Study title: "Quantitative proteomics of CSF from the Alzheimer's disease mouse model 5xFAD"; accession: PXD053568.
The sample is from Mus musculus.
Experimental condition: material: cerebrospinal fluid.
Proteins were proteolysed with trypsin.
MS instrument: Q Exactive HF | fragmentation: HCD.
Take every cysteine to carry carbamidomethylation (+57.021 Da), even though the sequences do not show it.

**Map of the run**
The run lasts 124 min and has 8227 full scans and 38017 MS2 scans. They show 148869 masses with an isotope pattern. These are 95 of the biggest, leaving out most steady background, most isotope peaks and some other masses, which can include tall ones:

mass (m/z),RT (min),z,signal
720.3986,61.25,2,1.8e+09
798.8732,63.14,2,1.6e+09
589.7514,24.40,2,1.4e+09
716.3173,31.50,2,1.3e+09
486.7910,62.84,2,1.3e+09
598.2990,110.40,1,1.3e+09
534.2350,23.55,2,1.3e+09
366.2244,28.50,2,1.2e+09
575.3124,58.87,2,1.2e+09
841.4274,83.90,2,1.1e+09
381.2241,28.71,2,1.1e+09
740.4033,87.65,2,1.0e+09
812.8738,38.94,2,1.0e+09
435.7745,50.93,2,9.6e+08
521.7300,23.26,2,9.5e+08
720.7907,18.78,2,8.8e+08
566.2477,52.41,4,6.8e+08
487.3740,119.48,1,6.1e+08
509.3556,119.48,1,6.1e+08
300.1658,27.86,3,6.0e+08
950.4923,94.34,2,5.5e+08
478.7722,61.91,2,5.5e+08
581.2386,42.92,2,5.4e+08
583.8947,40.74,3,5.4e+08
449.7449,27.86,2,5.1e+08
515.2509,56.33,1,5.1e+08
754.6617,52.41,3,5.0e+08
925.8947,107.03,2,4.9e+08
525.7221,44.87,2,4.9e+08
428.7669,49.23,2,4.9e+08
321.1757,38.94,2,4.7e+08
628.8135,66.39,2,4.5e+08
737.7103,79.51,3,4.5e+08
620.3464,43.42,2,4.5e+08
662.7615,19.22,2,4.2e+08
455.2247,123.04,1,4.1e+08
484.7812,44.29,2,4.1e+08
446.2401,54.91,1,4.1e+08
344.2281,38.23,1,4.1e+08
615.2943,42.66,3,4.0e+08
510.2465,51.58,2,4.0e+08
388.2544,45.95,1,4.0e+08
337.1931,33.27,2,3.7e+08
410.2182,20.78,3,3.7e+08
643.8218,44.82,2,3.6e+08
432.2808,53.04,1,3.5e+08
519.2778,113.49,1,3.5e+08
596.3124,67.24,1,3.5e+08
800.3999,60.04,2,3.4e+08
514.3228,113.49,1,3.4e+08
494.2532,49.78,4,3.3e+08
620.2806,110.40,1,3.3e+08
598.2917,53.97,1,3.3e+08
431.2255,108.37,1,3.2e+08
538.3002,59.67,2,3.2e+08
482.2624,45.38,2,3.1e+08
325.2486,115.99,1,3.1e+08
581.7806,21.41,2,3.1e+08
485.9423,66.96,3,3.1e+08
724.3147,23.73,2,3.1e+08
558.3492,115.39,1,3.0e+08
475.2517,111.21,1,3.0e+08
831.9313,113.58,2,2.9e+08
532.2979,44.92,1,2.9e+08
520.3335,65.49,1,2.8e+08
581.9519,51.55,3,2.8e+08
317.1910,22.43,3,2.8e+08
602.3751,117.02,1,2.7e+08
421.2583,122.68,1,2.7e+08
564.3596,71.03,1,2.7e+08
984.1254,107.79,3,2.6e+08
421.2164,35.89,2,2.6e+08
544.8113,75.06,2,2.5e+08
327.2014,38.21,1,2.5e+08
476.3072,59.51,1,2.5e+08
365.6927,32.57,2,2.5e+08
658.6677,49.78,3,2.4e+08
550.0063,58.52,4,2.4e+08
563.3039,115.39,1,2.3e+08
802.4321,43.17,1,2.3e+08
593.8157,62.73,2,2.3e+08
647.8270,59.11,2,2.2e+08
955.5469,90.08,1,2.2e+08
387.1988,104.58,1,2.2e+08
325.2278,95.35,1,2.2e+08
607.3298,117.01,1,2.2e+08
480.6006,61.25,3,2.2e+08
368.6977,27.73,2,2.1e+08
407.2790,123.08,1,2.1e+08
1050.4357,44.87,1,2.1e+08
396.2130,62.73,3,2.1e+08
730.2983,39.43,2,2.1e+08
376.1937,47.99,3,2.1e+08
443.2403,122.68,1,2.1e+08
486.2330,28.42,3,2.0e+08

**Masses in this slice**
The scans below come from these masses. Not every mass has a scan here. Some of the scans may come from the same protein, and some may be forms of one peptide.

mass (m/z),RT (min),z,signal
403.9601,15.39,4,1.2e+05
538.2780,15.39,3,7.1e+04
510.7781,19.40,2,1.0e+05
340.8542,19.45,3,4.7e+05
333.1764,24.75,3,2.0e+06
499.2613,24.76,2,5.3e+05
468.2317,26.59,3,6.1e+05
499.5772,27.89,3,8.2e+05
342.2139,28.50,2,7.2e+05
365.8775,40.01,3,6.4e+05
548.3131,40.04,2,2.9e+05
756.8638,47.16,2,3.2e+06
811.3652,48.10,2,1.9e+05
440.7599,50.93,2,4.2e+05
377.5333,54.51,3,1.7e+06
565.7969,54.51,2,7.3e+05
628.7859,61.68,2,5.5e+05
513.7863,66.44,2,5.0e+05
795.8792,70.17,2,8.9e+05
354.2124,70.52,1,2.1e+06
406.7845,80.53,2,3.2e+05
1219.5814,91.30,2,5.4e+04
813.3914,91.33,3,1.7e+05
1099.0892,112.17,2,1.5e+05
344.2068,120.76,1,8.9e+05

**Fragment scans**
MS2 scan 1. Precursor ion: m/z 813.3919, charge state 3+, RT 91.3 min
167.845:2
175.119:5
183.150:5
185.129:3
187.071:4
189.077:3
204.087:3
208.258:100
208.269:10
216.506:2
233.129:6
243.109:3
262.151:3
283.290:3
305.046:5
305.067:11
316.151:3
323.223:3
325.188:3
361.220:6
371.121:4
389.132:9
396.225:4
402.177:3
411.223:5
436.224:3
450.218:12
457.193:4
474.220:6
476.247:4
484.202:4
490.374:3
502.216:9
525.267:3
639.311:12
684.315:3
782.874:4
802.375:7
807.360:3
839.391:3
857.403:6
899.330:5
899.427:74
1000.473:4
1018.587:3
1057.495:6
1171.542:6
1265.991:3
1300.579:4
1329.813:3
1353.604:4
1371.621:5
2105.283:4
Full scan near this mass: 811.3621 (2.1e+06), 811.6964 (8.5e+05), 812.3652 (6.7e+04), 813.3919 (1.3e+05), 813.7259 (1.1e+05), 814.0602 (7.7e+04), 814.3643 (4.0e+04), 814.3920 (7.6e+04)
ID: ADSDILQNPLAENGTPYYDVSR (very high, 99%)
Protein: VIP peptides (Vip, P32648)
Matched peaks: 175.119 y1; 185.129 int. LA; 187.071 b2; 243.109 int. QN; 262.151 y2; 316.151 int. SDI; 325.188 int. NPL; 361.220 y3; 371.121 b4-H2O; 389.132 b4; 396.225 int. NPLA; 411.223 int. PLAE; 450.218 y7 2+; 474.220 a5; 476.247 y4; 484.202 b5-H2O; 502.216 b5; 525.267 int. PLAEN; 639.311 y5; 782.874 y14-NH3 2+; 802.375 y6; 839.391 b8-H2O; 857.403 b8; 899.427 y7; 1000.473 y8; 1057.495 y9; 1171.542 y10; 1300.579 y11; 1353.604 y12-H2O; 1371.621 y12

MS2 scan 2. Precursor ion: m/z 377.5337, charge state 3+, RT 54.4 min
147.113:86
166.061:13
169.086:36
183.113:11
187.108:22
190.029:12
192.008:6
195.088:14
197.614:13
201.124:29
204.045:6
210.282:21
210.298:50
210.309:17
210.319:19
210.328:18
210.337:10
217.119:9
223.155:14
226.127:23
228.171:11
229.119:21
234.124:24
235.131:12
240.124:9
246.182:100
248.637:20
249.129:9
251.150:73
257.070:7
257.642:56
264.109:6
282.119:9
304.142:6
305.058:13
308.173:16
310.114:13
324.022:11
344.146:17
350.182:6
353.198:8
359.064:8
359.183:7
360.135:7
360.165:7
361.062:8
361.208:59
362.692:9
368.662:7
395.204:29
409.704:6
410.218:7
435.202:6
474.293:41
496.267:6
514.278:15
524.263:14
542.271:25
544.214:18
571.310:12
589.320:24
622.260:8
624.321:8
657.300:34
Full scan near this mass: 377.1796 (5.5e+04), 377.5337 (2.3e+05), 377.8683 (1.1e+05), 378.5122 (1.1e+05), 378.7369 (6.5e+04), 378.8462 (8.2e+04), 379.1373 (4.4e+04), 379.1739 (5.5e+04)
ID: LHGSFDLDVK (very high, 99%)
Protein: Lipopolysaccharide-binding protein (Lbp, Q61805)
Matched peaks: 147.113 y1; 195.088 int. HG; 201.124 int. DL-CO; 223.155 a2; 228.171 y2-H2O; 229.119 int. DL; 246.182 y2; 251.150 b2; 264.109 int. HGS-H2O; 282.119 int. HGS; 308.173 b3; 344.146 int. DLD; 361.208 y3; 395.204 b4; 474.293 y4; 514.278 a5; 524.263 b5-H2O; 542.271 b5; 571.310 y5-H2O; 589.320 y5; 657.300 b6

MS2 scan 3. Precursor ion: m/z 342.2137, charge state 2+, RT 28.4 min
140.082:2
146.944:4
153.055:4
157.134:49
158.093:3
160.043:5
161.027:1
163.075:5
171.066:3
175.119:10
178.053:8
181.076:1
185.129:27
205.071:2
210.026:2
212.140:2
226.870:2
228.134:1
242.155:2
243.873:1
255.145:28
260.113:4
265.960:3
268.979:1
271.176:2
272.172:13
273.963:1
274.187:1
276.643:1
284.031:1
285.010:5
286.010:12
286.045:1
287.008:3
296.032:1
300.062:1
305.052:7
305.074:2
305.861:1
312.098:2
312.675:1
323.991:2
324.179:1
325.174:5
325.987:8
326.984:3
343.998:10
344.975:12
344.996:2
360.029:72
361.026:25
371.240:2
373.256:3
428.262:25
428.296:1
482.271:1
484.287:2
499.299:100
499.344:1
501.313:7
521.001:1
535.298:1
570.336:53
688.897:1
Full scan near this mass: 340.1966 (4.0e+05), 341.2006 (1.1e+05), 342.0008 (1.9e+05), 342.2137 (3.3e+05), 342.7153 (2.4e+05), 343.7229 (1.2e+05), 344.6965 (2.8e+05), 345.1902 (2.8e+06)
ID: LAAGVPR (very high, 99%)
Protein: Transforming growth factor beta receptor type 3 (Tgfbr3, O88393)
Matched peaks: 157.134 a2; 158.093 y1-NH3; 175.119 y1; 185.129 b2; 228.134 int. AGV; 255.145 y2-NH3; 272.172 y2; 371.240 y3; 428.262 y4; 482.271 y5-NH3; 499.299 y5; 570.336 y6

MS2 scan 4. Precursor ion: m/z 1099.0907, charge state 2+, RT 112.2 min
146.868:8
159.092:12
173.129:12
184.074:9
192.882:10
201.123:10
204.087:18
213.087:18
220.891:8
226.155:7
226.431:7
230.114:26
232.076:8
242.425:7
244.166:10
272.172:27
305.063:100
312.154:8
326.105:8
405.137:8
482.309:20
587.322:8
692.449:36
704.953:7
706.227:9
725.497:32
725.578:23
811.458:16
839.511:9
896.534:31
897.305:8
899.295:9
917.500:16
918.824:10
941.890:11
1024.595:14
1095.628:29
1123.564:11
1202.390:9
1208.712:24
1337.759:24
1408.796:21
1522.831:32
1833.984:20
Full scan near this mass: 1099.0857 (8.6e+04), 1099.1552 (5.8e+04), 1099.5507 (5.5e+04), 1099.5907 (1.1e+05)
ID: SLYPDVNAELAQGFPLPLPR (very high, 99%)
Protein: Lipopolysaccharide-binding protein (Lbp, Q61805)
Matched peaks: 173.129 a2; 201.123 b2; 213.087 int. PD; 272.172 y2; 312.154 int. PDV; 482.309 y4; 692.449 y6; 811.458 y15 2+; 839.511 y7; 896.534 y8; 917.500 y17 2+; 1024.595 y9; 1095.628 y10; 1208.712 y11; 1337.759 y12; 1408.796 y13; 1522.831 y14; 1833.984 y17

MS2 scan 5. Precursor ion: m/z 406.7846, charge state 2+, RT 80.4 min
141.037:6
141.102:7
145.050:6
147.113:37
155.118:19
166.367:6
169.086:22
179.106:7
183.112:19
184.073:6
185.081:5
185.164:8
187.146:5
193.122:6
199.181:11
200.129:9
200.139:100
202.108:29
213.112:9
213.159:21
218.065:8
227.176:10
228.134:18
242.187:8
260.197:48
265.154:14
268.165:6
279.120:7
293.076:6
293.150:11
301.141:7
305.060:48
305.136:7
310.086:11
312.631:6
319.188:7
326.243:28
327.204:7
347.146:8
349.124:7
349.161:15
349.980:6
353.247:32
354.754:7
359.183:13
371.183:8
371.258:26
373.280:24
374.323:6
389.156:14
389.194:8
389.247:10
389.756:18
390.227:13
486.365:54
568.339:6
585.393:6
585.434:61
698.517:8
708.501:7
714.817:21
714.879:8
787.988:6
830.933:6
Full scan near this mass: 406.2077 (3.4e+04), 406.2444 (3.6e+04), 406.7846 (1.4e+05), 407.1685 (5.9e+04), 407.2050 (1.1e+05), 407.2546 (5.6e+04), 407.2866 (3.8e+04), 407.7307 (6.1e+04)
ID: NLVLILK (very high, 99%)
Protein: Transforming growth factor beta receptor type 3 (Tgfbr3, O88393)
Matched peaks: 147.113 y1; 200.139 a2; 228.134 b2; 242.187 y2-H2O; 260.197 y2; 326.243 int. LVL; 327.204 b3; 373.280 y3; 486.365 y4; 585.434 y5; 698.517 y6

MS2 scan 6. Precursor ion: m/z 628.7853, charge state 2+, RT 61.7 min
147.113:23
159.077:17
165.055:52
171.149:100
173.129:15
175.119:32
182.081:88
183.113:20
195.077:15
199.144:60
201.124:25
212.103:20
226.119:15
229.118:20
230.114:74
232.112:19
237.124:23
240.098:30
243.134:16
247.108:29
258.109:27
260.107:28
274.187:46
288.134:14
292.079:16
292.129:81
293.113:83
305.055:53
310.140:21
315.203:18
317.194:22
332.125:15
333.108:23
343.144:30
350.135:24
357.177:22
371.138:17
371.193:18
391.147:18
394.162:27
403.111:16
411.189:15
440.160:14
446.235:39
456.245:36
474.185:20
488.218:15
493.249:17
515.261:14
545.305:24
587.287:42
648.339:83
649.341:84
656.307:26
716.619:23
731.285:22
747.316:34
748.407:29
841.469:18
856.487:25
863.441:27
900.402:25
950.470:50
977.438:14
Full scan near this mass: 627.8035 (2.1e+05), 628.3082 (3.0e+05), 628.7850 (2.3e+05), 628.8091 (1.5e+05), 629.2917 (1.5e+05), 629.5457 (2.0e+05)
ID: VVEQMCVTQY (very high, 99%)
Protein: Major prion protein (Prnp, P04925)
Matched peaks: 171.149 a2; 182.081 y1; 199.144 b2; 292.129 y2-H2O; 293.113 y2-NH3; 310.140 y2; 357.177 int. VEQ; 391.147 int. MCV; 394.162 y3-NH3; 411.189 y3; 456.245 b4; 488.218 int. VEQM; 587.287 b5; 747.316 b6

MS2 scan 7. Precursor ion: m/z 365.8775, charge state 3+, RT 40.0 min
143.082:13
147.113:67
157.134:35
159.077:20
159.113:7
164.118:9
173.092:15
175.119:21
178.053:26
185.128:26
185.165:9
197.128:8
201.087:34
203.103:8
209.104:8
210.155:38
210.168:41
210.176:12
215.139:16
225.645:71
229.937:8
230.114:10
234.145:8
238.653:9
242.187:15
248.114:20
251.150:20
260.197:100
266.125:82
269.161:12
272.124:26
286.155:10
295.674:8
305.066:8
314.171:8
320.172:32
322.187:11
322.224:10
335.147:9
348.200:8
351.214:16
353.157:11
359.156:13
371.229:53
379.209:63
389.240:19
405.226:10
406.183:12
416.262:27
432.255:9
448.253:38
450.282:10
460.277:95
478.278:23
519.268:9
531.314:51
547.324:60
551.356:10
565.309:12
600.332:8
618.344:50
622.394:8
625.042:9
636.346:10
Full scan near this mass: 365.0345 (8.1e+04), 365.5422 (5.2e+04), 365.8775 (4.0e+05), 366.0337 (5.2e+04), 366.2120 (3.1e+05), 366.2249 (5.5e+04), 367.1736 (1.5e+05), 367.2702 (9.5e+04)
ID: GAHLVSAAELK (very high, 99%)
Protein: Sushi domain containing 5 (Susd5, G3UW60)
Matched peaks: 143.082 int. AA; 147.113 y1; 159.077 int. SA; 173.092 int. AE-CO; 201.087 int. AE; 209.104 int. AH; 230.114 int. SAA; 242.187 y2-H2O; 248.114 b3-H2O; 251.150 int. HL; 260.197 y2; 266.125 b3; 272.124 int. AAE; 314.171 int. AEL; 322.187 int. AHL; 351.214 a4; 359.156 int. SAAE; 371.229 y3-H2O; 379.209 b4; 389.240 y3; 450.282 a5; 460.277 y4; 478.278 b5; 531.314 y5; 565.309 b6; 600.332 y6-H2O; 618.344 y6; 636.346 b7

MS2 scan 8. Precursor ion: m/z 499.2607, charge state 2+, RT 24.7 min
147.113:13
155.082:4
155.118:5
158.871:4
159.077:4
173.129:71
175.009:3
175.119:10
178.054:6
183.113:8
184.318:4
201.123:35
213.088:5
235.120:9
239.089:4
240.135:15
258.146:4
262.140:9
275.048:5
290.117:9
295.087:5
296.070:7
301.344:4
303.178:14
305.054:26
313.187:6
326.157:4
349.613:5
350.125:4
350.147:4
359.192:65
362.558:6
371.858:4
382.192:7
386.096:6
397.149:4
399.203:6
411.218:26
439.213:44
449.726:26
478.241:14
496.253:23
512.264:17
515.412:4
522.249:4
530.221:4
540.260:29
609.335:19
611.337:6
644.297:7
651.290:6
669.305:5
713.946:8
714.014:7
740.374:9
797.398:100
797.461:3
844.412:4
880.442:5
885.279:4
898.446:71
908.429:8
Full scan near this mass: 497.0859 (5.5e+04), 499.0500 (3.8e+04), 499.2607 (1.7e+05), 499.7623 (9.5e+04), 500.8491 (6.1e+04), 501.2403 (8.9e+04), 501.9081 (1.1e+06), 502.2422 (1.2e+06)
ID: VTGMLHPDK (very high, 99%)
Protein: Lipopolysaccharide-binding protein (Lbp, Q61805)
Matched peaks: 147.113 y1; 159.077 int. TG; 173.129 a2; 183.113 b2-H2O; 201.123 b2; 213.088 int. PD; 235.120 int. HP; 240.135 b3-H2O; 258.146 b3; 262.140 y2; 290.117 int. TGM; 350.147 int. HPD; 359.192 y3; 382.192 int. MLH; 399.203 y7 2+; 439.213 int. GMLH; 449.726 y8 2+; 478.241 y4-H2O; 496.253 y4; 609.335 y5; 740.374 y6; 797.398 y7; 880.442 y8-H2O; 898.446 y8

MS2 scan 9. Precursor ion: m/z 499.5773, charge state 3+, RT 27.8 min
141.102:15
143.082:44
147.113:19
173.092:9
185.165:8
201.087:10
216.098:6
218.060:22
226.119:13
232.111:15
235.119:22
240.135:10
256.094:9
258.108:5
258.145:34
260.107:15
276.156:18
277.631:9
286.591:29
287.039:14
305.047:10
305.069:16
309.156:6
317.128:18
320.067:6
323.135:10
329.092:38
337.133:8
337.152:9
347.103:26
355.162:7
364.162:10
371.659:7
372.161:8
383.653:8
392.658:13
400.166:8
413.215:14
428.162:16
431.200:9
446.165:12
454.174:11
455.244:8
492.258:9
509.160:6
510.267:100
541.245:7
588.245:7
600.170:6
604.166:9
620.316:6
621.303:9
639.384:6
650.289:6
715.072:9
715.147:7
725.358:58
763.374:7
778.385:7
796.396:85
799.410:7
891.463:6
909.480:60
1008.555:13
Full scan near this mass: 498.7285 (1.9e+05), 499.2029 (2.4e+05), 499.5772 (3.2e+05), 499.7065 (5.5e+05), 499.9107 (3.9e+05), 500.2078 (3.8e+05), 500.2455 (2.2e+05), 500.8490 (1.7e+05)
ID: AAEGCVLASQPHEK (very high, 99%)
Protein: Transforming growth factor beta receptor type 3 (Tgfbr3, O88393)
Matched peaks: 143.082 b2; 147.113 y1; 173.092 int. AE-CO; 201.087 int. AE; 216.098 int. SQ; 218.060 int. GC; 226.119 int. QP; 232.111 int. CV-CO; 235.119 int. PH; 258.108 int. AEG; 258.145 y2-H2O; 260.107 int. CV; 276.156 y2; 317.128 int. GCV; 329.092 int. EGC-H2O; 347.103 int. EGC; 364.162 int. PHE; 413.215 y3; 455.244 y8 2+; 492.258 y4-H2O; 510.267 y4; 588.245 b6; 620.316 y5-H2O; 621.303 y5-NH3; 725.358 y6; 778.385 y7-H2O; 796.396 y7; 891.463 y8-H2O; 909.480 y8; 1008.555 y9

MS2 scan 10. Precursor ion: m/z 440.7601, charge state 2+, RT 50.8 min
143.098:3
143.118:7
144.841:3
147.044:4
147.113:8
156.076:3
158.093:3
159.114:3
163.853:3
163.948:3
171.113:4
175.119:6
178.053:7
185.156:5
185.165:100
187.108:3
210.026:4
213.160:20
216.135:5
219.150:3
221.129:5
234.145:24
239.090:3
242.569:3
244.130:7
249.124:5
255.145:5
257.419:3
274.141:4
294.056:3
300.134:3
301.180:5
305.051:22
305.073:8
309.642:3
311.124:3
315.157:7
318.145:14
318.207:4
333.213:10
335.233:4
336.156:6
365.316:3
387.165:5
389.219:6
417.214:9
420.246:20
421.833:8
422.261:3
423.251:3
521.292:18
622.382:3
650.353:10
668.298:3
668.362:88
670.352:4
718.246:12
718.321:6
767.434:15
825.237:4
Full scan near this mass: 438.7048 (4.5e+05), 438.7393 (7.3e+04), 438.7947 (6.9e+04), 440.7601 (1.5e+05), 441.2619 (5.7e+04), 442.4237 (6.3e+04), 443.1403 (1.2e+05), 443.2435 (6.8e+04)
ID: LVFTSVSK (very high, 99%)
Protein: Sushi domain containing 5 (Susd5, G3UW60)
Matched peaks: 147.113 y1; 159.114 int. SV-CO; 185.165 a2; 187.108 int. SV; 213.160 b2; 216.135 y2-H2O; 221.129 int. FT-CO; 234.145 y2; 249.124 int. FT; 274.141 int. SVS; 318.145 int. FTS-H2O; 333.213 y3; 336.156 int. FTS; 420.246 y4; 521.292 y5; 650.353 y6-H2O; 668.362 y6; 767.434 y7

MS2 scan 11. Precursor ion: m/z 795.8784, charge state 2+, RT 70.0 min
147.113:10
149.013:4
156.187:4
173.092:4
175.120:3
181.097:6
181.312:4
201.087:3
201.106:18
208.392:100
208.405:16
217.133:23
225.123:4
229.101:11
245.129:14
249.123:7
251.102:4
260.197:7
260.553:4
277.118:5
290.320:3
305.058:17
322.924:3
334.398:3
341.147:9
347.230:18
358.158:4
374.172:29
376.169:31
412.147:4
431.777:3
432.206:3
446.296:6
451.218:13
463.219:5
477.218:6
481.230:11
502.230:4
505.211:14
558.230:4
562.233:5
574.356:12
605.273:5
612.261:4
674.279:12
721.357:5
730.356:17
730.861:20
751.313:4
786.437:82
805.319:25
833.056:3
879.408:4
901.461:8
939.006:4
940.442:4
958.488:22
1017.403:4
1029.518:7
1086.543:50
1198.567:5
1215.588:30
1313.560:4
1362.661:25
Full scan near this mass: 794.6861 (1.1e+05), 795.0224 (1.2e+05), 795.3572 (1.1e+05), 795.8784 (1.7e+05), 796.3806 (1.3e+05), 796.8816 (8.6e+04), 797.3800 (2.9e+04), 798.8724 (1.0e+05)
ID: MPFEGAGDPDQVSLK (very high, 99%)
Protein: VIP peptides (Vip, P32648)
Matched peaks: 147.113 y1; 201.106 a2; 217.133 int. PF-CO; 229.101 b2; 245.129 int. PF; 249.123 int. FE-CO; 260.197 y2; 277.118 int. FE; 341.147 int. PDQ; 347.230 y3; 358.158 b3-H2O; 374.172 int. PFE; 376.169 b3; 446.296 y4; 477.218 a4; 502.230 int. PFEGA; 505.211 b4; 562.233 b5; 574.356 y5; 721.357 y14-H2O 2+; 730.356 y14 2+; 730.861 y14 2+ M+1; 786.437 y7; 805.319 b8; 901.461 y8; 958.488 y9; 1017.403 b10; 1029.518 y10; 1086.543 y11; 1198.567 y12-NH3; 1215.588 y12; 1313.560 b13-H2O; 1362.661 y13

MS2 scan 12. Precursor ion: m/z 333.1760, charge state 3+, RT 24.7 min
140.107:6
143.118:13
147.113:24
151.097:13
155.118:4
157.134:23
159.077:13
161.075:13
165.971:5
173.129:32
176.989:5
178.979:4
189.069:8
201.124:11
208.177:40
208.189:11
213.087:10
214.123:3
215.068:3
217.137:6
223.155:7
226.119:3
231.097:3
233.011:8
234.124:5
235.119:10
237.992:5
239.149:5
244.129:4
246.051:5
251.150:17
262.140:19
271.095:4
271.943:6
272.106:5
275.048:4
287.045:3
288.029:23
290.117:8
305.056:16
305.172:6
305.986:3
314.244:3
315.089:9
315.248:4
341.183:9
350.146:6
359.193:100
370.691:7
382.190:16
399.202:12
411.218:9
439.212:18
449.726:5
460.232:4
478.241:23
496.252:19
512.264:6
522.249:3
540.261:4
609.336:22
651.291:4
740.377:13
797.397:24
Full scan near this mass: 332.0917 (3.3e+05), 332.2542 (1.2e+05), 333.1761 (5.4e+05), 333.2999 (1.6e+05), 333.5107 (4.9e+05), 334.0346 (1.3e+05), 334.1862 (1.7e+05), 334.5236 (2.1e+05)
Same neutral mass as scan 8, at another charge and at about the same time. Recurring here: scan 8's y2, y3, y4, y5, y6, y7, y7 2+ and y8 2+.
ID: VTGMLHPDK (very high, 99%)
Protein: Lipopolysaccharide-binding protein (Lbp, Q61805)
Matched peaks: 147.113 y1; 159.077 int. TG; 161.075 int. GM-CO; 173.129 a2; 189.069 int. GM; 201.124 b2; 213.087 int. PD; 223.155 int. LH-CO; 235.119 int. HP; 244.129 y2-H2O; 251.150 int. LH; 262.140 y2; 272.106 int. TGM-H2O; 290.117 int. TGM; 305.172 y5 2+; 341.183 y3-H2O; 350.146 int. HPD; 359.193 y3; 370.691 y6 2+; 382.190 int. MLH; 399.202 y7 2+; 439.212 int. GMLH; 449.726 y8 2+; 478.241 y4-H2O; 496.252 y4; 609.336 y5; 740.377 y6; 797.397 y7

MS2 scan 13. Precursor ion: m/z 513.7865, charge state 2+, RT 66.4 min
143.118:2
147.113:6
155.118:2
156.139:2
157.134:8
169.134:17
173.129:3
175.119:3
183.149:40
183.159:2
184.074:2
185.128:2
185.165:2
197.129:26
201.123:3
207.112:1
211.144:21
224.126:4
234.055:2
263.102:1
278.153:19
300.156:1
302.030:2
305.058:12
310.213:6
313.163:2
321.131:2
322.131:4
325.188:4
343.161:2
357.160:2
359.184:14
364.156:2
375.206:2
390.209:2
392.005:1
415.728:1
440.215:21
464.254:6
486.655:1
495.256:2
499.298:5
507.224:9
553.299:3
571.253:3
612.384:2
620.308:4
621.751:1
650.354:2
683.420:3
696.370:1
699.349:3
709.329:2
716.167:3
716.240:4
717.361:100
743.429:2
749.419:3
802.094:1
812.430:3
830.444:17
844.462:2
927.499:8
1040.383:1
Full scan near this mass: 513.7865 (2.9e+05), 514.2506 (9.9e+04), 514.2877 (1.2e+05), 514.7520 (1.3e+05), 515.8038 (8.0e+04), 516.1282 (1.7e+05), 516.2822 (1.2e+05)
ID: VPLPINDMK (very high, 99%)
Protein: Epsilon-sarcoglycan (Sgce, O70258)
Matched peaks: 147.113 y1; 169.134 a2; 183.149 int. PL-CO; 197.129 b2; 211.144 int. PL; 278.153 y2; 310.213 b3; 325.188 int. PIN; 343.161 int. IND; 359.184 y6 2+; 415.728 y7 2+; 440.215 int. PIND; 464.254 y8 2+; 507.224 y4; 571.253 int. PINDM; 620.308 y5; 650.354 int. PLPIND; 699.349 y6-H2O; 717.361 y6; 749.419 b7; 812.430 y7-H2O; 830.444 y7; 927.499 y8

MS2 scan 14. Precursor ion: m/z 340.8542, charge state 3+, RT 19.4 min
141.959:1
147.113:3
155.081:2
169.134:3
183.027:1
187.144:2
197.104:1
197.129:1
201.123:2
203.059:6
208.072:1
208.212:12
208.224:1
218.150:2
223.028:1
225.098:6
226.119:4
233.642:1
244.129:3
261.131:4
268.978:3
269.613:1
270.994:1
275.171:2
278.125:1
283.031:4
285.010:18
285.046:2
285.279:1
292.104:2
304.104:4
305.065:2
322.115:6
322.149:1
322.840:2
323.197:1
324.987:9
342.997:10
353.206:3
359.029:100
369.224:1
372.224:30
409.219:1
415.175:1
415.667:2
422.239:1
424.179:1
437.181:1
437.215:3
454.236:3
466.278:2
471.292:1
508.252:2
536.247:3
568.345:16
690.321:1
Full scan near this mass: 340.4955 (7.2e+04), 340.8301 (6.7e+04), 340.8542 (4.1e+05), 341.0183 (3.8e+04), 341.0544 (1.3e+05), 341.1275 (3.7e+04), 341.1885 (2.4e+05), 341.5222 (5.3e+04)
ID: IDSHPVPGAK (very high, 99%)
Protein: Sushi domain containing 5 (Susd5, G3UW60)
Matched peaks: 147.113 y1; 201.123 a2; 218.150 y2; 226.119 int. PGA; 275.171 y3; 322.149 int. SHP; 353.206 y7 2+; 372.224 y4; 422.239 int. PVPGA; 437.181 int. DSHP; 454.236 y9 2+; 471.292 y5; 568.345 y6

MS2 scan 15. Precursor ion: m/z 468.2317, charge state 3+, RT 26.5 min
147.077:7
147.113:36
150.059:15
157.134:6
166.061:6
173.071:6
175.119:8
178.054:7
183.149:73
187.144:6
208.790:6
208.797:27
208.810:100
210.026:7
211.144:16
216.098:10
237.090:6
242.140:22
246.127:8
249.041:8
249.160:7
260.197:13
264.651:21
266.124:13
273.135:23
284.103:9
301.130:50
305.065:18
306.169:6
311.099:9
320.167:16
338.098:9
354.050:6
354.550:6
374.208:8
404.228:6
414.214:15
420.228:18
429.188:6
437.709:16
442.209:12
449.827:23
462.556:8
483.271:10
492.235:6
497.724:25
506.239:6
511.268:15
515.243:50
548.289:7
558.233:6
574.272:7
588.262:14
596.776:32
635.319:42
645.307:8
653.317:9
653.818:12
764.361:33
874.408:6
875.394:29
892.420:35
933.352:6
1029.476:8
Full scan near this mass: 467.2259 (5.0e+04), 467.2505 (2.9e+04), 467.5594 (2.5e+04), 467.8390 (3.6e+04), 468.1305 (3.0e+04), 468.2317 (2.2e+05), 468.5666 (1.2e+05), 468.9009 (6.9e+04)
ID: PIYHQESQCLK (very high, 99%)
Protein: Ephrin-A1 (Efna1, P52793)
Matched peaks: 147.113 y1; 183.149 a2; 211.144 b2; 216.098 int. SQ; 260.197 y2; 266.124 int. HQ; 273.135 int. YH-CO; 301.130 int. YH; 320.167 b5 2+; 374.208 b3; 414.214 int. IYH; 420.228 y3; 429.188 int. YHQ; 437.709 y7-H2O 2+; 462.556 parent-NH3 3+; 483.271 a4; 492.235 b8 2+; 506.239 y8-H2O 2+; 511.268 b4; 515.243 y8 2+; 548.289 y4; 558.233 int. YHQE; 588.262 y9-NH3 2+; 596.776 y9 2+; 635.319 y5; 653.317 y10 2+; 653.818 y10 2+ M+1; 764.361 y6; 874.408 y7-H2O; 875.394 y7-NH3; 892.420 y7; 1029.476 y8

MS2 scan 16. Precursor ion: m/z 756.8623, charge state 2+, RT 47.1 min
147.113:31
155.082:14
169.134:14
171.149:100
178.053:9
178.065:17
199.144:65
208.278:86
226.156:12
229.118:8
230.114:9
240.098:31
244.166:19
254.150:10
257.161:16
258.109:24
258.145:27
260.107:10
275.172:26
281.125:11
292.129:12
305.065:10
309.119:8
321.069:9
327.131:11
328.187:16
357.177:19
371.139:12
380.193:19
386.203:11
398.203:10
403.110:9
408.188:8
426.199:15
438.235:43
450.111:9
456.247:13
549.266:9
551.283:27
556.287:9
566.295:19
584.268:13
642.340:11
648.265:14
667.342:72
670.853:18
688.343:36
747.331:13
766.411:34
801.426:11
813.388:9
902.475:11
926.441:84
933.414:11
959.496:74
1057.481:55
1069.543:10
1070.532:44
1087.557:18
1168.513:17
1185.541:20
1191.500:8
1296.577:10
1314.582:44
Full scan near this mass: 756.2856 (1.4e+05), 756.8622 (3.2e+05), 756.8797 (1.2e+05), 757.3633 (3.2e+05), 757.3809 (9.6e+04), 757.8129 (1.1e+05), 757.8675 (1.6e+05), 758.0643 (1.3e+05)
Against scan 6, the neutral mass is about 256.15 Da heavier. The peaks in common include scan 6's b2 and b4. Shifted by that mass: scan 6's y1 to 438.235 (y3 here), y2 to 566.295 (y4 here), y3 to 667.342 (y5 here).
ID: VVEQMCVTQYQK (very high, 99%)
Protein: Major prion protein (Prnp, P04925)
Matched peaks: 147.113 y1; 171.149 a2; 199.144 b2; 229.118 int. VE; 230.114 int. TQ; 240.098 int. EQ-H2O; 257.161 y2-H2O; 258.109 int. EQ; 258.145 y2-NH3; 260.107 int. QM; 275.172 y2; 292.129 int. QY; 328.187 b3; 357.177 int. VEQ; 438.235 y3; 456.247 b4; 549.266 y4-NH3; 566.295 y4; 584.268 y9-H2O 2+; 667.342 y5; 766.411 y6; 926.441 y7; 1057.481 y8; 1168.513 y9-NH3; 1185.541 y9; 1296.577 y10-H2O; 1314.582 y10

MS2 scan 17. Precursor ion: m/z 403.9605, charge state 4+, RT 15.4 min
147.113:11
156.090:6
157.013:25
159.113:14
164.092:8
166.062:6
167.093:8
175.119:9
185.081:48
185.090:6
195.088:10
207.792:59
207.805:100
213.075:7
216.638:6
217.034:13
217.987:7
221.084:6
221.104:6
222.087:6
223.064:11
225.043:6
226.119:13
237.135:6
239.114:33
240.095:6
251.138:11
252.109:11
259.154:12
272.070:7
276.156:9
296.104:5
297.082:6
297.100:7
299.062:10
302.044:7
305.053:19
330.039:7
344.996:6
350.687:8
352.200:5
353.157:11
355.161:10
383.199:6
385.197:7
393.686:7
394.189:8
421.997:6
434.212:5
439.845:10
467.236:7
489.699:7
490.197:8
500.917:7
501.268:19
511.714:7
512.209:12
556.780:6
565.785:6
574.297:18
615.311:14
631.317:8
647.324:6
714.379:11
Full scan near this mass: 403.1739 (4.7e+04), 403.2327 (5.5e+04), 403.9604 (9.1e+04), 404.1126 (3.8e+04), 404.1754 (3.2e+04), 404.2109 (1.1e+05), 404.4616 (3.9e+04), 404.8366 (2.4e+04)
ID: ITHNPQAHVNPQEK (very high, 99%)
Protein: Ephrin-A1 (Efna1, P52793)
Matched peaks: 147.113 y1; 251.138 y4 2+; 276.156 y2; 352.200 b3; 383.199 y10 3+; 501.268 y4; 556.780 b10 2+; 565.785 y10-NH3 2+; 574.297 y10 2+; 615.311 y5; 631.317 y11 2+; 714.379 y6

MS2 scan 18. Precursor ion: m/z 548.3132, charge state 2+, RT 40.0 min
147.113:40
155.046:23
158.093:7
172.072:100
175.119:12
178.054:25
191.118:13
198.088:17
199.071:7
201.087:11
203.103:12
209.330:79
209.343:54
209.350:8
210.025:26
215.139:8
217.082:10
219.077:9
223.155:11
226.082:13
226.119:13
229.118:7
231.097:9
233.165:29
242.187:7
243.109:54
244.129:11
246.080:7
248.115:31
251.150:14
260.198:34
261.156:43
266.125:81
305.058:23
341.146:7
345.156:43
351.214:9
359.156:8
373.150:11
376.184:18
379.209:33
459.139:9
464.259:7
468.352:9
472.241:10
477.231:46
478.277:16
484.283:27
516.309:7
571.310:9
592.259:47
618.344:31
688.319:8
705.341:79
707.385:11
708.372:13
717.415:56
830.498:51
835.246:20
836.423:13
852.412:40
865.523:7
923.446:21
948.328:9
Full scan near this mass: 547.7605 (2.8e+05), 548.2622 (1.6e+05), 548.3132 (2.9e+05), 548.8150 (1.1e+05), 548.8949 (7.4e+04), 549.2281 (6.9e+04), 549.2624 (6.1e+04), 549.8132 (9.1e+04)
Same neutral mass as scan 7, in a different charge state and at about the same time. The peaks in common include scan 7's b3, b4, b5, y1, y2 and y6.
ID: GAHLVSAAELK (very high, 99%)
Protein: Sushi domain containing 5 (Susd5, G3UW60)
Matched peaks: 147.113 y1; 242.187 y2-H2O; 248.115 b3-H2O; 260.198 y2; 266.125 b3; 351.214 a4; 359.156 int. SAAE; 379.209 b4; 478.277 b5; 484.283 y9 2+; 618.344 y6; 707.385 b8; 717.415 y7; 830.498 y8; 836.423 b9

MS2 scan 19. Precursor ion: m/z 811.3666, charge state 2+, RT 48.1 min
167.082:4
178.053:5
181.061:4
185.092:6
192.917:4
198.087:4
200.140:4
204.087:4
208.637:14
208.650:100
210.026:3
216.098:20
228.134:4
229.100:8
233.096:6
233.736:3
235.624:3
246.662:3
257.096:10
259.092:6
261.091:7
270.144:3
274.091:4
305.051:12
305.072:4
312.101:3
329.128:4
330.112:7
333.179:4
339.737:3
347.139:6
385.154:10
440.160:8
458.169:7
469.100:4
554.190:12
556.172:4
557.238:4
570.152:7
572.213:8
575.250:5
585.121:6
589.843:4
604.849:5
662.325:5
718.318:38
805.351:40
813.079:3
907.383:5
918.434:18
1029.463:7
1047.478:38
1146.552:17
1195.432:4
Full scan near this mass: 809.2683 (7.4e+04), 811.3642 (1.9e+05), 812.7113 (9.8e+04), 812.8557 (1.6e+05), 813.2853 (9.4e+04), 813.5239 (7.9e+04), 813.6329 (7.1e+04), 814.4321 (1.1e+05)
ID: EMSQVEISPCQADK (very high, 99%)
Protein: Tumor necrosis factor receptor superfamily member 1A (Tnfrsf1a, P25118)
Matched peaks: 233.096 a2; 261.091 b2; 329.128 int. MSQ-H2O; 330.112 b3-H2O; 333.179 y3; 347.139 int. MSQ; 458.169 b4-H2O; 557.238 b5-H2O; 572.213 int. PCQAD; 575.250 b5; 718.318 y6; 805.351 y7; 918.434 y8; 1029.463 y9-H2O; 1047.478 y9; 1146.552 y10

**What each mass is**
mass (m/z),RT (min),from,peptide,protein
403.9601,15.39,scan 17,ITHNPQAHVNPQEK,Efna1
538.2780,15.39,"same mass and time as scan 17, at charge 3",ITHNPQAHVNPQEK,Efna1
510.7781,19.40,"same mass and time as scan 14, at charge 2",IDSHPVPGAK,Susd5
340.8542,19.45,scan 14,IDSHPVPGAK,Susd5
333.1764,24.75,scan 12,VTGMLHPDK,Lbp
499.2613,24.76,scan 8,VTGMLHPDK,Lbp
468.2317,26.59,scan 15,PIYHQESQCLK,Efna1
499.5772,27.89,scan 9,AAEGCVLASQPHEK,Tgfbr3
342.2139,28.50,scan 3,LAAGVPR,Tgfbr3
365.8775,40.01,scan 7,GAHLVSAAELK,Susd5
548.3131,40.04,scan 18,GAHLVSAAELK,Susd5
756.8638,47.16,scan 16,VVEQMCVTQYQK,Prnp
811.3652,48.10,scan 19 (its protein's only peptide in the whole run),EMSQVEISPCQADK,Tnfrsf1a (rests on one peptide)
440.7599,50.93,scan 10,LVFTSVSK,Susd5
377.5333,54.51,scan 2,LHGSFDLDVK,Lbp
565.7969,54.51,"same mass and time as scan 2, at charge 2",LHGSFDLDVK,Lbp
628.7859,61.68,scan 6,VVEQMCVTQY,Prnp
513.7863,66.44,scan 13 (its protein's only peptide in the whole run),VPLPINDMK,Sgce (rests on one peptide)
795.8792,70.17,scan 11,MPFEGAGDPDQVSLK,Vip
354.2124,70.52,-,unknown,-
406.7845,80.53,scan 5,NLVLILK,Tgfbr3
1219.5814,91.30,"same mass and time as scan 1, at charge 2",ADSDILQNPLAENGTPYYDVSR,Vip
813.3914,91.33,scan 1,ADSDILQNPLAENGTPYYDVSR,Vip
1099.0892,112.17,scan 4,SLYPDVNAELAQGFPLPLPR,Lbp
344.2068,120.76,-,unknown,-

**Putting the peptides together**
- Scans 1 and 11: 2 peptides of VIP peptides (Vip, P32648). These scans cover residues 41-77 of its 170 residues.
- Scans 2, 4, 8 and 12: 3 peptides of Lipopolysaccharide-binding protein (Lbp, Q61805). These scans cover residues 125-134, 398-406 and 435-454 of its 481 residues.
- Scans 3, 5 and 9: 3 peptides of Transforming growth factor beta receptor type 3 (Tgfbr3, O88393). These scans cover residues 121-127, 219-232 and 270-276 of its 850 residues.
- Scans 6 and 16: 2 peptides of Major prion protein (Prnp, P04925). These scans cover residues 208-219 of its 254 residues.
- Scans 7, 10, 14 and 18: 3 peptides of Sushi domain containing 5 (Susd5, G3UW60). These scans cover residues 61-71, 114-123 and 246-253 of its 619 residues.
- Scans 15 and 17: 2 peptides of Ephrin-A1 (Efna1, P52793). These scans cover residues 132-142 and 151-164 of its 205 residues.